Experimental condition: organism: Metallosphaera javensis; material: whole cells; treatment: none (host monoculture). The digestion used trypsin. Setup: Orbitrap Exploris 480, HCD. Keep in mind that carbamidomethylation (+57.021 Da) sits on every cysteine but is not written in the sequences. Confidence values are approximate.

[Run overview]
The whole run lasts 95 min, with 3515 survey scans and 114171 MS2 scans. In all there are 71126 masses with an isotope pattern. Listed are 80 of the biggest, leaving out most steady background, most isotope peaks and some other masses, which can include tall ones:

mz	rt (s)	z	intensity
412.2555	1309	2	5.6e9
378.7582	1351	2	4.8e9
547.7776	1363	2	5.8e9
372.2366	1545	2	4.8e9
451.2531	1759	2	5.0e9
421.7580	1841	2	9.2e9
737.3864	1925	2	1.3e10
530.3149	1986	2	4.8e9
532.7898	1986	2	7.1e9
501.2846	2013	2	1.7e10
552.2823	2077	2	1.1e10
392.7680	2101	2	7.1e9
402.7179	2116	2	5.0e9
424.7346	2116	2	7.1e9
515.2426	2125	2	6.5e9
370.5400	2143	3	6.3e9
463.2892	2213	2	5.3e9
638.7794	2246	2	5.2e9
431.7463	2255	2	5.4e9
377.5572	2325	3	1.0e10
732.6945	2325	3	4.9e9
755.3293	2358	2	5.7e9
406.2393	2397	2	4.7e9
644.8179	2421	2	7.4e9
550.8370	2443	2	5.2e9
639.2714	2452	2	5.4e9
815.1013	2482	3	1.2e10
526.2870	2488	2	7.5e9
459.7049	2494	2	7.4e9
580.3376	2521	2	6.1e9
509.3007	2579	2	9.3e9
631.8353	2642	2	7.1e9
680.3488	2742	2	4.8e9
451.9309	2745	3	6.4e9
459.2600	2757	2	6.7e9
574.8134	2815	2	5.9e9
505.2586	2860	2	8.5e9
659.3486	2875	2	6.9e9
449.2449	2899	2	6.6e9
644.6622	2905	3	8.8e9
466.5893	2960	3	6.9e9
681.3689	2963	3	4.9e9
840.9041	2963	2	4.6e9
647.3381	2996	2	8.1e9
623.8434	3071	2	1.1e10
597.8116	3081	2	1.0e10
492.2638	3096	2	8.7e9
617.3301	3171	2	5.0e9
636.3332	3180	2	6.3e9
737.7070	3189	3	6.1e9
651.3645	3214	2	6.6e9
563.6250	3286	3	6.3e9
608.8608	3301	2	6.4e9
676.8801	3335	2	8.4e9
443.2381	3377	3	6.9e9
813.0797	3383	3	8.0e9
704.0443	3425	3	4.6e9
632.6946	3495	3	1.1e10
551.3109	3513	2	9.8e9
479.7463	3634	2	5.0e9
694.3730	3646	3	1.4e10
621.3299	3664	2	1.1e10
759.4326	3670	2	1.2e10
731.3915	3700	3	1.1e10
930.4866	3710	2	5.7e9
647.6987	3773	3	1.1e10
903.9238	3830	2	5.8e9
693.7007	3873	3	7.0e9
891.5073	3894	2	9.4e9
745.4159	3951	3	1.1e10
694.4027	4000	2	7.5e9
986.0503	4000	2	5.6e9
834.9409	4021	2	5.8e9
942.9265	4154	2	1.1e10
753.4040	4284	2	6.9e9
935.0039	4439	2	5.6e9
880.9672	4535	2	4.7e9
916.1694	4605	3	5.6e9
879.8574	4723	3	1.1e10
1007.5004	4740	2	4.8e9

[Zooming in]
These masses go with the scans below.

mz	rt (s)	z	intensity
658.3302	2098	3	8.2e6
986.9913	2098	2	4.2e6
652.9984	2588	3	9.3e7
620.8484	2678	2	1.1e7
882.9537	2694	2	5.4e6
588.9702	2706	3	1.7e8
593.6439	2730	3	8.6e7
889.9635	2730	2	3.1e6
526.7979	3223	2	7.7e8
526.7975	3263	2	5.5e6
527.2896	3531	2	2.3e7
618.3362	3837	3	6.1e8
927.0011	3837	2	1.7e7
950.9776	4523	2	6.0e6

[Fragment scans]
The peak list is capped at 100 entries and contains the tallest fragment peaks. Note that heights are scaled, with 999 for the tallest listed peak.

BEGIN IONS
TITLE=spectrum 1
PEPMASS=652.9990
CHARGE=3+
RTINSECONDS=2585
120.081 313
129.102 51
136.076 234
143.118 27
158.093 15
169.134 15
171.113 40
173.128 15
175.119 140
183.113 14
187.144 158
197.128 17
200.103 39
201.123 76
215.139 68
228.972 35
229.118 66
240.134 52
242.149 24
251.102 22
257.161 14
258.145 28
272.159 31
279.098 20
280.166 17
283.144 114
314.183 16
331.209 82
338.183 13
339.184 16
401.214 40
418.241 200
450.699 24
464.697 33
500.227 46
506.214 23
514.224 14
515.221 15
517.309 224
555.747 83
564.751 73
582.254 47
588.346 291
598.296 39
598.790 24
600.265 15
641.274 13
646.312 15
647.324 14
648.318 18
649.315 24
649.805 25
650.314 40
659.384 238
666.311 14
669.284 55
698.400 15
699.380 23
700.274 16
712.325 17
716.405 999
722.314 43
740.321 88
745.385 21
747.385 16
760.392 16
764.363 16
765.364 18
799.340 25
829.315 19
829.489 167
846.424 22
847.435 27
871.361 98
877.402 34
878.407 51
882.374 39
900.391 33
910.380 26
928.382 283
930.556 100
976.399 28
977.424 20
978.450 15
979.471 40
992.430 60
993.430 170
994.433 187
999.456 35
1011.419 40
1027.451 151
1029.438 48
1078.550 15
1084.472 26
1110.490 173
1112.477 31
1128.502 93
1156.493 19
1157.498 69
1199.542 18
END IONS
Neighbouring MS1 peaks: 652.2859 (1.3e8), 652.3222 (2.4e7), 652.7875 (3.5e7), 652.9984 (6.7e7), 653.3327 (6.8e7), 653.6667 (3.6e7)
Likeliest peptide: VESEHSAMGVTLGAAVSGVR - secure, 99%
Explained peaks: y1 175.119 | y3 331.209 | y4 418.241 | y5 517.309 | y6 588.346 | y7 659.384 | y8 716.405 | y9 829.489 | b2 229.118 | b5 582.254 | b6 669.284 | b7 740.321 | b8 871.361 | b9 928.382 | b9²⁺ 464.697 | b10 1027.451 | b10²⁺ 514.224 | b11 1128.502 | b11²⁺ 564.751 | b13²⁺ 649.805 | y1-NH3 158.093 | y2-NH3 257.161 | y3-NH3 314.183 | y4-NH3 401.214 | y8-H2O 698.400 | y8-NH3 699.380 | b7-H2O 722.314 | b9-H2O 910.380 | b11-H2O 1110.490 | b11-H2O²⁺ 555.747 | a2 201.123 | a7 712.325 | a9 900.391 | a10 999.456 | precursor-NH3³⁺ 647.324 | LG-CO internal 143.118 | LG internal 171.113 | TL-CO internal 187.144 | TL-H2O internal 197.128 | GAA internal 200.103 | TL internal 215.139 | GVT-H2O internal 240.134 | LGA internal 242.149 | GVT internal 258.145 | TLG internal 272.159

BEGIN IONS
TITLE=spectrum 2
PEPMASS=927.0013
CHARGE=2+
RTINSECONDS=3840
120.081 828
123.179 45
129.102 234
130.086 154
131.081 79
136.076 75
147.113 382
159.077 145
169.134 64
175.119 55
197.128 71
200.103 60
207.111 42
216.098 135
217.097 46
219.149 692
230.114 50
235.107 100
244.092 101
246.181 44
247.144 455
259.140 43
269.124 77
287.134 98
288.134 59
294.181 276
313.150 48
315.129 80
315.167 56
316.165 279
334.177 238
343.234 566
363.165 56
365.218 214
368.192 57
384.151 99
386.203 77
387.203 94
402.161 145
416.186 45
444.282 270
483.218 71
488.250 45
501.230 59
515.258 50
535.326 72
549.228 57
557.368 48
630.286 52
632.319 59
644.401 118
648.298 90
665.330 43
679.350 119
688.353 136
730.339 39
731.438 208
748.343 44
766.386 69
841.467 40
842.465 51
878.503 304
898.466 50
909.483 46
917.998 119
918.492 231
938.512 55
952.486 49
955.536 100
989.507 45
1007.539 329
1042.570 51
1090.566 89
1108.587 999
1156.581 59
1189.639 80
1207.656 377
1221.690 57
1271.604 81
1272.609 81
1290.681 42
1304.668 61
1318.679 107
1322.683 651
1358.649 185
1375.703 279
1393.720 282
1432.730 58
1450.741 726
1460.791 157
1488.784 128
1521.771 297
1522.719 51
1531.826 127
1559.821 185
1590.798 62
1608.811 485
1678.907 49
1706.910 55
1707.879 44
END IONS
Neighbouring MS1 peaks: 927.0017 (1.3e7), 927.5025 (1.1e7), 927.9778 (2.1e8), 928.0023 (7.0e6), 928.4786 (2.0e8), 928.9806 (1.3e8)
Likeliest peptide: QAFERPLISFEGIAFK - secure, 99%
Explained peaks: y1 147.113 | y2 294.181 | y3 365.218 | y5 535.326 | y8 898.466 | y11 1221.690 | b2 200.103 | b5 632.319 | b8 955.536 | b9 1042.570 | b10 1189.639 | b11 1318.679 | b12 1375.703 | b12²⁺ 688.353 | b13 1488.784 | b14 1559.821 | y1-H2O 129.102 | y1-NH3 130.086 | b8-NH3 938.512 | b12-H2O²⁺ 679.350 | a11 1290.681 | a13 1460.791 | a14 1531.826 | precursor-H2O²⁺ 917.998 | precursor-NH3²⁺ 918.492 | Imm-F 120.081

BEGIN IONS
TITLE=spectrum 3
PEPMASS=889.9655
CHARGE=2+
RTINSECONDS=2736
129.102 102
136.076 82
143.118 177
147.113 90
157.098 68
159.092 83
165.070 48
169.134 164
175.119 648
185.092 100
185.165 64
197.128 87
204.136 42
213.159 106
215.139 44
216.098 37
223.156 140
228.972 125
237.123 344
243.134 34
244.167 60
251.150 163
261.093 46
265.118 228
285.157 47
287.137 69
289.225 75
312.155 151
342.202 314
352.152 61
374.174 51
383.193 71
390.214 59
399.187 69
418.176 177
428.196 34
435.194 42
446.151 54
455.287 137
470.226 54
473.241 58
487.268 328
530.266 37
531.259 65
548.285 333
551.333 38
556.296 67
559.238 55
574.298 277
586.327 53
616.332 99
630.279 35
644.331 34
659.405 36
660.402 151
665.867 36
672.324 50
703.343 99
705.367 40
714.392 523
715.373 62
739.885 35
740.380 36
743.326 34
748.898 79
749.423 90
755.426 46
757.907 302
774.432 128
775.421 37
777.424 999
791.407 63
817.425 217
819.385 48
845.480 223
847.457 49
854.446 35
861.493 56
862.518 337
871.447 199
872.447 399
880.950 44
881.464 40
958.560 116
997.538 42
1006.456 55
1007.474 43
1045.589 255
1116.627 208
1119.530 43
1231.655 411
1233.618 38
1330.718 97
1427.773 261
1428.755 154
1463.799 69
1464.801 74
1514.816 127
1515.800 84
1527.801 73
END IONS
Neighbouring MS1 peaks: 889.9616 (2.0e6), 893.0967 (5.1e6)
Likeliest peptide: TYSPVDASLANELEK[Methyl]K - probable, 85%
Explained peaks: y1 147.113 | y2 289.225 | y5 660.402 | y6 774.432 | y7 845.480 | y8 958.560 | y9 1045.589 | y10 1116.627 | y11 1231.655 | y11²⁺ 616.332 | y12 1330.718 | y12²⁺ 665.867 | y13 1427.773 | y13²⁺ 714.392 | y14 1514.816 | y14²⁺ 757.907 | b2 265.118 | b3 352.152 | b11 1119.530 | y1-H2O 129.102 | y14-H2O²⁺ 748.898 | b5-H2O 530.266 | a2 237.123 | precursor-H2O²⁺ 880.950 | precursor-NH3²⁺ 881.464 | PVD internal 312.155 | PVDA internal 383.193 | SPVD internal 399.187 | PVDAS internal 470.226 | Imm-Y 136.076

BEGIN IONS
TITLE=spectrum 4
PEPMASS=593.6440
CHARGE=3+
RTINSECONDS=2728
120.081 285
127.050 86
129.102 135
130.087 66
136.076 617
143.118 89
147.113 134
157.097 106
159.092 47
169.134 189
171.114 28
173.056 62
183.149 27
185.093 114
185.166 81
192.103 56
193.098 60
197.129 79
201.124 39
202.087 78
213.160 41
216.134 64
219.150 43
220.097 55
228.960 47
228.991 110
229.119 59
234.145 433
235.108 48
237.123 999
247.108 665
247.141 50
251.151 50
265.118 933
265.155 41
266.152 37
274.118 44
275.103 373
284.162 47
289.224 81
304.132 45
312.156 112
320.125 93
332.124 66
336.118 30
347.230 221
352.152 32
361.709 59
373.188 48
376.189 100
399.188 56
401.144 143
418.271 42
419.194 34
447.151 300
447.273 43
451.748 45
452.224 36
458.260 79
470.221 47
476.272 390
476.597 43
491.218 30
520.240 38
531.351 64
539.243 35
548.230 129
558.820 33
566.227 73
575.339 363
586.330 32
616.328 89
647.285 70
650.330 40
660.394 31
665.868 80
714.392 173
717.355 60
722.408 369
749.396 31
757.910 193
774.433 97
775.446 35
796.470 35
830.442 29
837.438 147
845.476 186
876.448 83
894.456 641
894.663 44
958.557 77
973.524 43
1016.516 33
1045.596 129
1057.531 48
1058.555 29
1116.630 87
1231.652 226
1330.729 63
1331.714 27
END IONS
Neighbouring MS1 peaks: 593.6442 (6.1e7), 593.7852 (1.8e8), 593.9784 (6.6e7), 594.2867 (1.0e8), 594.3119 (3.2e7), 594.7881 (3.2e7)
Same neutral mass as scan 3, in a different charge state and at about the same time. Recurring here: that scan's y9, y10, y11, y11²⁺, y12, y12²⁺, y13²⁺ and y14²⁺.
Likeliest peptide: TYSPVDASLANELEK[Methyl]K - probable, 90%
Explained peaks: y1 147.113 | y2 289.224 | y3 418.271 | y4 531.351 | y5 660.394 | y6 774.433 | y7 845.476 | y8 958.557 | y9 1045.596 | y10 1116.630 | y10²⁺ 558.820 | y11 1231.652 | y11²⁺ 616.328 | y12 1330.729 | y12²⁺ 665.868 | y13²⁺ 714.392 | y13³⁺ 476.597 | y14²⁺ 757.910 | b2 265.118 | b3 352.152 | y1-H2O 129.102 | y1-NH3 130.087 | y3-NH3²⁺ 201.124 | y14-NH3²⁺ 749.396 | y15-H2O²⁺ 830.442 | b2-H2O 247.108 | a2 237.123 | SP-CO internal 157.097 | PV-CO internal 169.134 | SP internal 185.093 | PV internal 197.129 | SPV-H2O internal 266.152 | SPV internal 284.162 | PVD internal 312.156 | SPVD internal 399.188 | Imm-Y 136.076

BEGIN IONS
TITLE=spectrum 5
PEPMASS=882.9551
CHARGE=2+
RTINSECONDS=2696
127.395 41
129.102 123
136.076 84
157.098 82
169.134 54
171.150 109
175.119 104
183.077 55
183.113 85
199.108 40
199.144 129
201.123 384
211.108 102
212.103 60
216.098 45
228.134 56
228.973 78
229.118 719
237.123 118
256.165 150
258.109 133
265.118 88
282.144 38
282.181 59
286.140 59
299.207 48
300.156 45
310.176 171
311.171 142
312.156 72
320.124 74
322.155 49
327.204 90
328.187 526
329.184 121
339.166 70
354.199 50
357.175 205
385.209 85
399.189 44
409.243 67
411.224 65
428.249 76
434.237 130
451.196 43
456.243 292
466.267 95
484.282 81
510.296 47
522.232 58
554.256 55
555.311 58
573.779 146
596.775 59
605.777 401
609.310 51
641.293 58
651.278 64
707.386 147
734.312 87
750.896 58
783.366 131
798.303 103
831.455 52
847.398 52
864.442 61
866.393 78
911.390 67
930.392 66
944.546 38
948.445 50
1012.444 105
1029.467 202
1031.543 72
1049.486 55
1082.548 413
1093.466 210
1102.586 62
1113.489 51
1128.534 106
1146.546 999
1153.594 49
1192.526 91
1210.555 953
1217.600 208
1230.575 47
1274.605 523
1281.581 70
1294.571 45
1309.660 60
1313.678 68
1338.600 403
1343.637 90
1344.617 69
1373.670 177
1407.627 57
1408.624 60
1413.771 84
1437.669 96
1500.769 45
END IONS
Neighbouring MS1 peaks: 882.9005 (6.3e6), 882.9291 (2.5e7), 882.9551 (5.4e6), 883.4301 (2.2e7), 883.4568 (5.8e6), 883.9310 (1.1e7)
Against scan 4, the neutral mass is about 14.01 Da lighter. Shared peaks include that scan's b2. Moved by the same mass, divided by the ion's charge: scan 4's y7 to 831.455, y8 to 944.546, y11²⁺ to 609.310, y13²⁺ to 707.386, y14²⁺ to 750.896.
Likeliest peptide: TYSPVDASLANELEKK - probable, 90%
Explained peaks: y7 831.455 | y8 944.546 | y11²⁺ 609.310 | y13 1413.771 | y13²⁺ 707.386 | y14 1500.769 | y14²⁺ 750.896 | b2 265.118 | y1-H2O 129.102 | b12-H2O 1230.575 | b13-H2O 1343.637 | b13-NH3 1344.617 | a2 237.123 | Imm-Y 136.076
Further peaks fit a co-eluting peptide: EVVVGAPTTLM[Oxidation]EAEM[Oxidation]R, charge 2, m/z 882.93; its peaks: y1 175.119 | b2 229.118 | y2 322.155 | b3 328.187 | y3 451.196 | y4 522.232 | b6 555.311 | y5 651.278 | y7 911.390 | y8 1012.444 | y9 1113.489 | y11 1281.581 | y12 1338.600 | y13 1437.669

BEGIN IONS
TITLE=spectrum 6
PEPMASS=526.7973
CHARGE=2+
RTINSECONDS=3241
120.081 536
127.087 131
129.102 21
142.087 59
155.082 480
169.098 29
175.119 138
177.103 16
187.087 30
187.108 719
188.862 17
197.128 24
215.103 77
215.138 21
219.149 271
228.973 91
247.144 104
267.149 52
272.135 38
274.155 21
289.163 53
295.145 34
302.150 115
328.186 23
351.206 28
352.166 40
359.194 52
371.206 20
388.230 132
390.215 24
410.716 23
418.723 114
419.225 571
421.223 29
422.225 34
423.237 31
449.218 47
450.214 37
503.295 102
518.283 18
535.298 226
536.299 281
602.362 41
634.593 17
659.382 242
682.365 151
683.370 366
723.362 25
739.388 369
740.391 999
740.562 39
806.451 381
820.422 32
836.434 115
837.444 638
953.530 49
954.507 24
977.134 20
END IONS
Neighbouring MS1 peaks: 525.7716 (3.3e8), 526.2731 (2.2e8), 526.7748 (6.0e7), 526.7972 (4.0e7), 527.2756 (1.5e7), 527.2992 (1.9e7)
Likeliest peptide: VFFGVLNTR - probable, 95%
Explained peaks: y1 175.119 | y3 390.215 | y4 503.295 | y5 602.362 | y6 659.382 | y7 806.451 | y8 953.530 | b2 247.144 | a2 219.149 | precursor-NH3²⁺ 518.283 | FFG internal 352.166 | Imm-F 120.081
Further peaks fit a co-eluting peptide: DVPGFFVNR, charge 2, m/z 525.77; its peaks: b2 215.103 | y2 289.163 | y3 388.230 | y4 535.298 | y5 682.365 | y6 739.388

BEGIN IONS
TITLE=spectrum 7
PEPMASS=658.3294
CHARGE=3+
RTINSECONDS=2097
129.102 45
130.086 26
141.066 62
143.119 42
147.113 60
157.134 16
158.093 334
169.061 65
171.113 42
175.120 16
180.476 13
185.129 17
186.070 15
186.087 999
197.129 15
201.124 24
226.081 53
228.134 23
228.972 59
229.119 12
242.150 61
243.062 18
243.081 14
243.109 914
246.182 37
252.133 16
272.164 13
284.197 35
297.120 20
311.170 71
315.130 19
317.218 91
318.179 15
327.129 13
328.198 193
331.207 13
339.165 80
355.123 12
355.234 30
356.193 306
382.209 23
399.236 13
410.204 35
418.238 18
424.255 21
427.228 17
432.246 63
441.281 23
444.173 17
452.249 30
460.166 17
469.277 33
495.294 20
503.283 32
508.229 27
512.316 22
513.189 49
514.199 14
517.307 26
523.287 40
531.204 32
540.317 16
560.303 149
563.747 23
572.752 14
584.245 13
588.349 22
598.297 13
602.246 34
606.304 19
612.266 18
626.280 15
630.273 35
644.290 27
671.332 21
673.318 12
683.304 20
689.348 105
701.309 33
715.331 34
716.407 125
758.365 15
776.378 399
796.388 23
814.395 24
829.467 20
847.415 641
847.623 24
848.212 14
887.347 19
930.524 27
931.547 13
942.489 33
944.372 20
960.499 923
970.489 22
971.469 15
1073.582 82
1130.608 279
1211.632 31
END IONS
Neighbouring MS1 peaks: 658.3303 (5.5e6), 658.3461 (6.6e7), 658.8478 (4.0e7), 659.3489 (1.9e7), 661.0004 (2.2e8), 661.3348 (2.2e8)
Compared with scan 1, this peptide measures about 15.99 Da heavier. Shared peaks include scan 1's b2, y1, y3, y4, y5, y6 and y8. Moved by the same mass, divided by the ion's charge: scan 1's b8 to 887.347, b9 to 944.372, b11²⁺ to 572.752.
Likeliest peptide: VESEHSAM[Oxidation]GVTLGAAVSGVR - probable, 90%
Explained peaks: y1 175.120 | y3 331.207 | y4 418.238 | y5 517.307 | y6 588.349 | y8 716.407 | y10 930.524 | b2 229.119 | b8 887.347 | b8²⁺ 444.173 | b9 944.372 | b11²⁺ 572.752 | y1-NH3 158.093 | b11-H2O²⁺ 563.747 | a2 201.124
Further peaks fit a co-eluting peptide: NAGILASEGADAVK, charge 2, m/z 658.35; its peaks: y1 147.113 | b2 186.087 | b3 243.109 | y2 246.182 | y3 317.218 | b4 356.193 | y4 432.246 | b5 469.277 | y5 503.283 | y6 560.303 | y7 689.348 | y8 776.378 | y9 847.415 | y10 960.499 | y11 1073.582

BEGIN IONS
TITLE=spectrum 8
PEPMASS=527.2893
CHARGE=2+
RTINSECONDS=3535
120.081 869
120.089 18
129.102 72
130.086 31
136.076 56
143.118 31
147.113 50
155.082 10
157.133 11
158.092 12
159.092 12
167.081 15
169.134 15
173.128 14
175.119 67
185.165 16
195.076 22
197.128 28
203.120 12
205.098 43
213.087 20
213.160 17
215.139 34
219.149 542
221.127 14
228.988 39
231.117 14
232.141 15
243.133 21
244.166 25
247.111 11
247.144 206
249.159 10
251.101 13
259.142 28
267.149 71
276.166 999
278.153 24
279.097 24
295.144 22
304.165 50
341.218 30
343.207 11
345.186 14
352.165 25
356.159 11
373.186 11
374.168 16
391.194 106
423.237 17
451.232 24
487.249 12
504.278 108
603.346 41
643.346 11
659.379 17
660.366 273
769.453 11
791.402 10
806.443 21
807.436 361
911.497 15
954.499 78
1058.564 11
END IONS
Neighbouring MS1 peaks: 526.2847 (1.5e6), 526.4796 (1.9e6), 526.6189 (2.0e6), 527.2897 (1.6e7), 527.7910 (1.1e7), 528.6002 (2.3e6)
Against scan 6, this peptide measures about 0.98 Da heavier. The peaks in common include scan 6's b2 and y1. Shifted by that mass: that scan's y3 to 391.194, y4 to 504.278, y5 to 603.346, y6 to 660.366, y7 to 807.436.
Likeliest peptide: VFFGVLN[Deamidated]TR - secure, 99%
Explained peaks: y1 175.119 | y2 276.166 | y3 391.194 | y4 504.278 | y5 603.346 | y6 660.366 | y7 807.436 | y8 954.499 | b2 247.144 | b4 451.232 | y1-NH3 158.092 | y2-NH3 259.142 | y3-H2O 373.186 | y3-NH3 374.168 | y4-NH3 487.249 | y6-NH3 643.346 | a2 219.149 | a4 423.237 | VL-CO internal 185.165 | FG internal 205.098 | VL internal 213.160 | FF-CO internal 267.149 | FF internal 295.144 | FGV internal 304.165 | FFG internal 352.165 | Imm-F 120.081

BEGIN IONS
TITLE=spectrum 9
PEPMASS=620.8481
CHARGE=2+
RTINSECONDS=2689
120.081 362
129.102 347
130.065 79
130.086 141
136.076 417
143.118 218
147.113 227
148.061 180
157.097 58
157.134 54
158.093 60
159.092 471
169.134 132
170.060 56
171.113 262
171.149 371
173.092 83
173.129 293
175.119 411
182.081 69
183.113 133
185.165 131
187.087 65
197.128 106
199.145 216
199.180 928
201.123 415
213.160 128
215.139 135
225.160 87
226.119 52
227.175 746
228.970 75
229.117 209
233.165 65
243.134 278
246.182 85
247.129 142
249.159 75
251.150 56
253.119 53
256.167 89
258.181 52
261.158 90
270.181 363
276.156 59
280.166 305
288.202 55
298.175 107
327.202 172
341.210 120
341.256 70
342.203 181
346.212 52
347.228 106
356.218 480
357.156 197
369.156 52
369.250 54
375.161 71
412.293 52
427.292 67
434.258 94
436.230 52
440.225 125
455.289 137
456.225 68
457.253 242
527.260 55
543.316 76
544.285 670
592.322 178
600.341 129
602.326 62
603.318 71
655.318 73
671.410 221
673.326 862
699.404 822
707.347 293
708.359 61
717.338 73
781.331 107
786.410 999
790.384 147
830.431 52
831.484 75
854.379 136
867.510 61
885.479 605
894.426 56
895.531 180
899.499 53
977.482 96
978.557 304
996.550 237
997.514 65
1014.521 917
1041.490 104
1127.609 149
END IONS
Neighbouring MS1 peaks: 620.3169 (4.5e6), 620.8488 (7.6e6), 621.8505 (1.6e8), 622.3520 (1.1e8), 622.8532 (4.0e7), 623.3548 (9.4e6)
Likeliest peptide: LDILPQEREK - favoured, 70%
Explained peaks: y1 147.113 | y2 276.156 | y6 786.410 | y7 899.499 | y9 1127.609 | b2 229.117 | b3 342.203 | b4 455.289 | y1-H2O 129.102 | y1-NH3 130.086 | a2 201.123 | a4 427.292

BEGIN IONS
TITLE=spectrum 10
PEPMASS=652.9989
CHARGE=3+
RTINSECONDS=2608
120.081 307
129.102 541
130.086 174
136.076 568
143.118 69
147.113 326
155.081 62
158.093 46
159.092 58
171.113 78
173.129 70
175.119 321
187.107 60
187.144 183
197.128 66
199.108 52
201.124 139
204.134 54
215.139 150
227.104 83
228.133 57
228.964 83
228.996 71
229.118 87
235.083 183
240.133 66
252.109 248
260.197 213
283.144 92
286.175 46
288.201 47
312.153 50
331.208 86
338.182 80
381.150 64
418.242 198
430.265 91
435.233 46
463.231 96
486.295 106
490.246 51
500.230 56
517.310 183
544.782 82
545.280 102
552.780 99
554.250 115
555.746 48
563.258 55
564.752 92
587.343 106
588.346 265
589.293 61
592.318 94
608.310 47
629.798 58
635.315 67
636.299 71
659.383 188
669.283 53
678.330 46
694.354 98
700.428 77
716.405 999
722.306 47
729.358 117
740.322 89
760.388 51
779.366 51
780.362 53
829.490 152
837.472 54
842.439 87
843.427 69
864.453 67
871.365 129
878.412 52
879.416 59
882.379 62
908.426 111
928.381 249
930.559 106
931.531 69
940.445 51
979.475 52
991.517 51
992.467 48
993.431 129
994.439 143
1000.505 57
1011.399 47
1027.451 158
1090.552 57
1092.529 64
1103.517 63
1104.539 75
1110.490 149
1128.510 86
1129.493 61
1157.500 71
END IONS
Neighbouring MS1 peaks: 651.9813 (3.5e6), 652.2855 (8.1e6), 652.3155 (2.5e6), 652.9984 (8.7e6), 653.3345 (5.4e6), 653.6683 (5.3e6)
The same precursor as scan 1 and at about the same time. Recurring here: that scan's y1, y3, y4, y5, y6, y7, y8 and y9.
Likeliest peptide: VESEHSAMGVTLGAAVSGVR - secure, 99%
Explained peaks: y1 175.119 | y3 331.208 | y4 418.242 | y5 517.310 | y6 588.346 | y7 659.383 | y8 716.405 | y9 829.490 | b2 229.118 | b6 669.283 | b7 740.322 | b8 871.365 | b9 928.381 | b10 1027.451 | b11 1128.510 | b11²⁺ 564.752 | y1-NH3 158.093 | b7-H2O 722.306 | b11-H2O 1110.490 | b11-H2O²⁺ 555.746 | a2 201.124

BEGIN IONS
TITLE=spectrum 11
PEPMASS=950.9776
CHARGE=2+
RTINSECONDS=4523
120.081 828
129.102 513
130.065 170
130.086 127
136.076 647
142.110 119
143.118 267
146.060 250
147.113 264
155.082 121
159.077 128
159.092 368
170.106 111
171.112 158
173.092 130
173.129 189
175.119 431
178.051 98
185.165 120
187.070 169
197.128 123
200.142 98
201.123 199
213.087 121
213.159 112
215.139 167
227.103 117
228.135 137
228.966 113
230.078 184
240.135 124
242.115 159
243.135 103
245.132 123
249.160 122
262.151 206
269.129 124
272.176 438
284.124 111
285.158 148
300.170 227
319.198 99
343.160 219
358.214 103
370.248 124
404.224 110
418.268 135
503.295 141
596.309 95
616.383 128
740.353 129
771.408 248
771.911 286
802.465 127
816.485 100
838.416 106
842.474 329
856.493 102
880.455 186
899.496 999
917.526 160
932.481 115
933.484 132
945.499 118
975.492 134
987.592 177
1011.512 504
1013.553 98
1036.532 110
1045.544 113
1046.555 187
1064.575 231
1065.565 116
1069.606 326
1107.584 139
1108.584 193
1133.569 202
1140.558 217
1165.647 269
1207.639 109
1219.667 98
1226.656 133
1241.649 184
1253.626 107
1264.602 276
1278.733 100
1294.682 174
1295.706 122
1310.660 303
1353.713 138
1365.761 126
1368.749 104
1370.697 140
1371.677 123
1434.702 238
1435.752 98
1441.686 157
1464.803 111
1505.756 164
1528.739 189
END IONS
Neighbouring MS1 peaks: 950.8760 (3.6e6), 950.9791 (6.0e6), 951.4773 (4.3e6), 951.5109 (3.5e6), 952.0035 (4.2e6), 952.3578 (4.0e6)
Likeliest peptide: GEDSFSITFTGLDIVATK - probable, 85%
Explained peaks: y1 147.113 | y3 319.198 | y4 418.268 | y8 816.485 | y9 917.526 | y11 1165.647 | y12 1278.733 | y13 1365.761 | b2 187.070 | y1-H2O 129.102 | y1-NH3 130.086 | a2 159.077 | Imm-F 120.081
Further peaks fit a co-eluting peptide: TASISMGLEPFMYIGGAR, charge 2, m/z 950.97; its peaks: b2 173.092 | y1 175.119 | y9 1011.512 | y10 1140.558 | y12 1310.660 | y14 1528.739

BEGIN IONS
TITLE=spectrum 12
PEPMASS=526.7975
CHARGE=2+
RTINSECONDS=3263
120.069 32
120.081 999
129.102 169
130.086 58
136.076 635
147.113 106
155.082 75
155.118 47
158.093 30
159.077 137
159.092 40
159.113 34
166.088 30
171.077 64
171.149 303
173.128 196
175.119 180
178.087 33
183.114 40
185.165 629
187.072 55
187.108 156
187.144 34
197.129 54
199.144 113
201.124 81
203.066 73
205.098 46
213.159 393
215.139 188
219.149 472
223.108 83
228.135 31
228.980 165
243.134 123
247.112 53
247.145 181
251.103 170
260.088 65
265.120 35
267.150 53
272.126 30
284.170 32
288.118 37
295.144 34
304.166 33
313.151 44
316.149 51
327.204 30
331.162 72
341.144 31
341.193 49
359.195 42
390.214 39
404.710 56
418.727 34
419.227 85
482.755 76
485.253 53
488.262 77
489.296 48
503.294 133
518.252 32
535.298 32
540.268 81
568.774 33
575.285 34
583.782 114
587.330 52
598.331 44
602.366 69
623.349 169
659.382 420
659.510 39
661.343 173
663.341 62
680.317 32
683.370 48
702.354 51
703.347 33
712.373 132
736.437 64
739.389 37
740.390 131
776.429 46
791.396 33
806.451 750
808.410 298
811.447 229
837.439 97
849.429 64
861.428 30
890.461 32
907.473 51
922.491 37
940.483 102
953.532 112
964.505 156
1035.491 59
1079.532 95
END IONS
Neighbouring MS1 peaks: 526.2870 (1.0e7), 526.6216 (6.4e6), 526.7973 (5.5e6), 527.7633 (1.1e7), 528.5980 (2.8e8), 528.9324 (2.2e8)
Same precursor as scan 6 and at about the same time. The peaks in common include scan 6's b2, y1, y3, y4, y5, y6, y7 and y8.
Likeliest peptide: VFFGVLNTR - secure, 99%
Explained peaks: y1 175.119 | y3 390.214 | y4 503.294 | y5 602.366 | y6 659.382 | y7 806.451 | y8 953.532 | b2 247.145 | y1-NH3 158.093 | a2 219.149 | FGV internal 304.166 | VLN internal 327.204 | Imm-F 120.081

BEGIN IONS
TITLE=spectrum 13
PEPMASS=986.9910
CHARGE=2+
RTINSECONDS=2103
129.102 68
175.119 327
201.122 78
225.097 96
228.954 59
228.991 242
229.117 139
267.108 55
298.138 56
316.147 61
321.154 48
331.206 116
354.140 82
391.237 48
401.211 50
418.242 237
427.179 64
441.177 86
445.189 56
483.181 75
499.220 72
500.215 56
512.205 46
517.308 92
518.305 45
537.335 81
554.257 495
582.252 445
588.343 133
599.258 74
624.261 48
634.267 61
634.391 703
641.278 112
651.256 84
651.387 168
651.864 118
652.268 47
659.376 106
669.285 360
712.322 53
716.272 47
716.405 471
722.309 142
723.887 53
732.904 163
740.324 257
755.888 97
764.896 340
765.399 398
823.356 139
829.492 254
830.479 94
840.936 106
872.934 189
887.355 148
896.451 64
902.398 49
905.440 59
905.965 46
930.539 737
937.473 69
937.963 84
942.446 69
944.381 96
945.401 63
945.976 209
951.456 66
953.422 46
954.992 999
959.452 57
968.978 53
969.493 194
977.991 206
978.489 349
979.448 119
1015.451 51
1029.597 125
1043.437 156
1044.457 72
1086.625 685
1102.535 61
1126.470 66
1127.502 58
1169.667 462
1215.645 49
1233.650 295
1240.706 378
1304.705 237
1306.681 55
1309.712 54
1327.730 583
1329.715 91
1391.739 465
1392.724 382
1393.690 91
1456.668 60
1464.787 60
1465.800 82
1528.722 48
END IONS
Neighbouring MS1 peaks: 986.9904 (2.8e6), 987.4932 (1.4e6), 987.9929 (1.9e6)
The same neutral mass as scan 7, in a different charge state and at about the same time. The peaks in common include scan 7's b9, y1, y3, y4, y5, y6, y8 and y10.
Likeliest peptide: VESEHSAM[Oxidation]GVTLGAAVSGVR - secure, 99%
Explained peaks: y1 175.119 | y3 331.206 | y4 418.242 | y5 517.308 | y6 588.343 | y7 659.376 | y8 716.405 | y9 829.492 | y10 930.539 | y11 1029.597 | y12 1086.625 | y13 1233.650 | y14 1304.705 | y15 1391.739 | y16²⁺ 764.896 | y18²⁺ 872.934 | y19²⁺ 937.473 | b2 229.117 | b3 316.147 | b4 445.189 | b5 582.252 | b6 669.285 | b7 740.324 | b8 887.355 | b9 944.381 | b10 1043.437 | b15 1456.668 | y4-NH3 401.211 | y13-CH4SO 1169.667 | y13-H2O 1215.645 | y14-CH4SO 1240.706 | y15-CH4SO 1327.730 | y16-CH4SO 1464.787 | y16-H2O²⁺ 755.888 | y18-CH4SO²⁺ 840.936 | b3-H2O 298.138 | b4-H2O 427.179 | b7-H2O 722.309 | b8-CH4SO 823.356 | b10-CH4SO 979.448 | b11-H2O 1126.470 | a2 201.122 | a5 554.257 | a7 712.322 | a10 1015.451 | precursor-CH4SO²⁺ 954.992 | precursor-H2O²⁺ 977.991 | precursor-NH3²⁺ 978.489 | HS internal 225.097 | EH internal 267.108 | SEH internal 354.140 | ESEH internal 483.181 | y16²⁺ 13C 765.399 | y16-CH4SO 13C 1465.800

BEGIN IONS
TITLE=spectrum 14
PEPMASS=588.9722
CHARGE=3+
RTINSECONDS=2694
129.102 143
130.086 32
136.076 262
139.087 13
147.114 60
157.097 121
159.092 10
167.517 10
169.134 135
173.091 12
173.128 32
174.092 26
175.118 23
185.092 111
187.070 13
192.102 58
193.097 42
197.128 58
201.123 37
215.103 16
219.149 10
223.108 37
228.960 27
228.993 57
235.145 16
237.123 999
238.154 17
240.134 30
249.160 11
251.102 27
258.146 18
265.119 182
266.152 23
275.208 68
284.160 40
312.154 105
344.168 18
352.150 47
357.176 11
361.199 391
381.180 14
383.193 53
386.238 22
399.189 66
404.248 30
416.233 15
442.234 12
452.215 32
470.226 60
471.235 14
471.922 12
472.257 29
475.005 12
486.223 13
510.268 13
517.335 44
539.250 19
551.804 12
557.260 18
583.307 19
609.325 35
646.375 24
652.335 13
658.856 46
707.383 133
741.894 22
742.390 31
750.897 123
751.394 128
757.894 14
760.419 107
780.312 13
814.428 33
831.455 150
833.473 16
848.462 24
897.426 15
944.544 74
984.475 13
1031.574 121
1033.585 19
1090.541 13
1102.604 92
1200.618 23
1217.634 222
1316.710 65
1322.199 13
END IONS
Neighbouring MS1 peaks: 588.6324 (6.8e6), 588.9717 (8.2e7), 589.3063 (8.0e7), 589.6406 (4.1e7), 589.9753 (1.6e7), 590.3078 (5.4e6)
Same neutral mass as scan 5, in a different charge state and at about the same time. Shared peaks include scan 5's b2, y7, y8, y11²⁺, y13²⁺ and y14²⁺.
Likeliest peptide: TYSPVDASLANELEKK - secure, 99%
Explained peaks: y1 147.114 | y2 275.208 | y3 404.248 | y4 517.335 | y5 646.375 | y6 760.419 | y7 831.455 | y7²⁺ 416.233 | y8 944.544 | y9 1031.574 | y10 1102.604 | y10²⁺ 551.804 | y11 1217.634 | y11²⁺ 609.325 | y12 1316.710 | y12²⁺ 658.856 | y13²⁺ 707.383 | y13³⁺ 471.922 | y14²⁺ 750.897 | b2 265.119 | b3 352.150 | y1-H2O 129.102 | y1-NH3 130.086 | y3-H2O 386.238 | y7-NH3 814.428 | y11-NH3 1200.618 | y14-H2O²⁺ 741.894 | y14-NH3²⁺ 742.390 | a2 237.123 | SP-CO internal 157.097 | PV-CO internal 169.134 | SL-CO internal 173.128 | SP internal 185.092 | DA internal 187.070 | PV internal 197.128 | SL internal 201.123 | VD internal 215.103 | YS-CO internal 223.108 | EK-H2O internal 240.134 | YS internal 251.102 | EK internal 258.146 | SPV-H2O internal 266.152 | SPV internal 284.160 | PVD internal 312.154 | NEL internal 357.176 | PVDA internal 383.193 | SPVD internal 399.189 | PVDAS internal 470.226 | NELE internal 486.223 | PVDASL internal 583.307 | Imm-Y 136.076 | y14²⁺ 13C 751.394

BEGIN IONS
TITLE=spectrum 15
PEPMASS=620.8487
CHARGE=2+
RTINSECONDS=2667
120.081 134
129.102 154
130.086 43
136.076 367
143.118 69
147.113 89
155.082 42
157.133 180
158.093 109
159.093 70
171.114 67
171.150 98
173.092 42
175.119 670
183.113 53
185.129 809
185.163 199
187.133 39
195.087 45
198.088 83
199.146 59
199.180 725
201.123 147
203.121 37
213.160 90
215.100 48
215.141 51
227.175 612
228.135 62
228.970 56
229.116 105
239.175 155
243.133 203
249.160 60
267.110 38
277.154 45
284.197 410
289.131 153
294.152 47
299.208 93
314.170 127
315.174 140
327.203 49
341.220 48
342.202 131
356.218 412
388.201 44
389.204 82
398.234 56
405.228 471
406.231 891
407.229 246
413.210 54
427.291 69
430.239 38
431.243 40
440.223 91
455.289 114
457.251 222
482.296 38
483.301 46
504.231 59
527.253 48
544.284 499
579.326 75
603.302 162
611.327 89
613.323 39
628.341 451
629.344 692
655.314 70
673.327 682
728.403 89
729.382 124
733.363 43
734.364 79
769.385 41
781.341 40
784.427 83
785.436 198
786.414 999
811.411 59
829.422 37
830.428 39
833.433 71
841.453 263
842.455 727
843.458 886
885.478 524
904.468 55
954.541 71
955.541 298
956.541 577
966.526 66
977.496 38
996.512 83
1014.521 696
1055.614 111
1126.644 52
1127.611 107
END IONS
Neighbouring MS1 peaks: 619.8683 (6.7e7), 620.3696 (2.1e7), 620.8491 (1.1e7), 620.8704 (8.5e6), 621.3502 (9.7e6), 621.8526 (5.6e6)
Likeliest peptide: LDILPQEREK - outside chance, 30%
Explained peaks: y1 147.113 | y6 786.414 | y9 1127.611 | b2 229.116 | b3 342.202 | b4 455.289 | y1-H2O 129.102 | y1-NH3 130.086 | y6-NH3 769.385 | a2 201.123 | a4 427.291

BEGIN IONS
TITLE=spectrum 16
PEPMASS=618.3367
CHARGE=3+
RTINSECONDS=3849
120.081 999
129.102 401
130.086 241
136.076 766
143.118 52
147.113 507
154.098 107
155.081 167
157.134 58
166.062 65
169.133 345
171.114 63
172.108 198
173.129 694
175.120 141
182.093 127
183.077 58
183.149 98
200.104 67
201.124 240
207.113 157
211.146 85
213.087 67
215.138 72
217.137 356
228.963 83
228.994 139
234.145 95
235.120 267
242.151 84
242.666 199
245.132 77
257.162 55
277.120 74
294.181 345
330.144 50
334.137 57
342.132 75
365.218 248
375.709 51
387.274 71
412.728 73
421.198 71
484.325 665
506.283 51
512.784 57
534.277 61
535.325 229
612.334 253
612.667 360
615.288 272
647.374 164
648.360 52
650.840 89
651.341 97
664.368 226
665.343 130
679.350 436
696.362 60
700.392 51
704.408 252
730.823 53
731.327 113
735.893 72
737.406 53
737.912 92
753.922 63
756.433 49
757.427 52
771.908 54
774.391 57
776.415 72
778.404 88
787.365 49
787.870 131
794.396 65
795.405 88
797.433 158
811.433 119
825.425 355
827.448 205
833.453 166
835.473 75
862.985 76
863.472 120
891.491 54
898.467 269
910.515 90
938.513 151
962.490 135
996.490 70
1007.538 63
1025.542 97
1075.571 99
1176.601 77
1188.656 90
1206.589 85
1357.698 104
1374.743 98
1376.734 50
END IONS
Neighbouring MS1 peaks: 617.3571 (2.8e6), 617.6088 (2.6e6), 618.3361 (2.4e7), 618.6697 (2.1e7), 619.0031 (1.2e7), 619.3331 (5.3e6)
Same neutral mass as scan 2, at another charge and at about the same time. Shared peaks include that scan's b2, y1, y2, y3, y5 and y8.
Likeliest peptide: QAFERPLISFEGIAFK - secure, 99%
Explained peaks: y1 147.113 | y2 294.181 | y3 365.218 | y5 535.325 | y6 664.368 | y7 811.433 | y8 898.467 | y9²⁺ 506.283 | y13²⁺ 753.922 | y14²⁺ 827.448 | y15²⁺ 862.985 | b2 200.104 | y1-H2O 129.102 | y1-NH3 130.086 | b2-H2O 182.093 | b2-NH3 183.077 | b3-NH3 330.144 | b5-NH3 615.288 | b7-NH3 825.425 | b7-H2O²⁺ 412.728 | b8-NH3 938.513 | b9-NH3 1025.542 | b9-H2O²⁺ 512.784 | b11-H2O²⁺ 650.840 | b11-NH3²⁺ 651.341 | b12-H2O 1357.698 | b12-H2O²⁺ 679.350 | b13-H2O²⁺ 735.893 | b14-NH3²⁺ 771.908 | a2 172.108 | precursor-H2O³⁺ 612.334 | precursor-NH3³⁺ 612.667 | GI-CO internal 143.118 | GI internal 171.114 | IS-CO internal 173.129 | PL-CO internal 183.149 | IS internal 201.124 | PL internal 211.146 | GIA internal 242.151 | FE internal 277.120 | Imm-F 120.081

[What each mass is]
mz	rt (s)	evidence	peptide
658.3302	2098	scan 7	VESEHSAM[Oxidation]GVTLGAAVSGVR
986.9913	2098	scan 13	VESEHSAM[Oxidation]GVTLGAAVSGVR
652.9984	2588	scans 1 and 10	VESEHSAMGVTLGAAVSGVR
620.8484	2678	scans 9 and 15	LDILPQEREK (uncertain)
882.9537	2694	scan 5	TYSPVDASLANELEKK
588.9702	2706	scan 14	TYSPVDASLANELEKK
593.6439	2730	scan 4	TYSPVDASLANELEK[Methyl]K
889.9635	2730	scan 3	TYSPVDASLANELEK[Methyl]K
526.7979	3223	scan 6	VFFGVLNTR
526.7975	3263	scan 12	VFFGVLNTR
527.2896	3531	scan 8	VFFGVLN[Deamidated]TR
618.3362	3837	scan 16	QAFERPLISFEGIAFK
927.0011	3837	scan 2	QAFERPLISFEGIAFK
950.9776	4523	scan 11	GEDSFSITFTGLDIVATK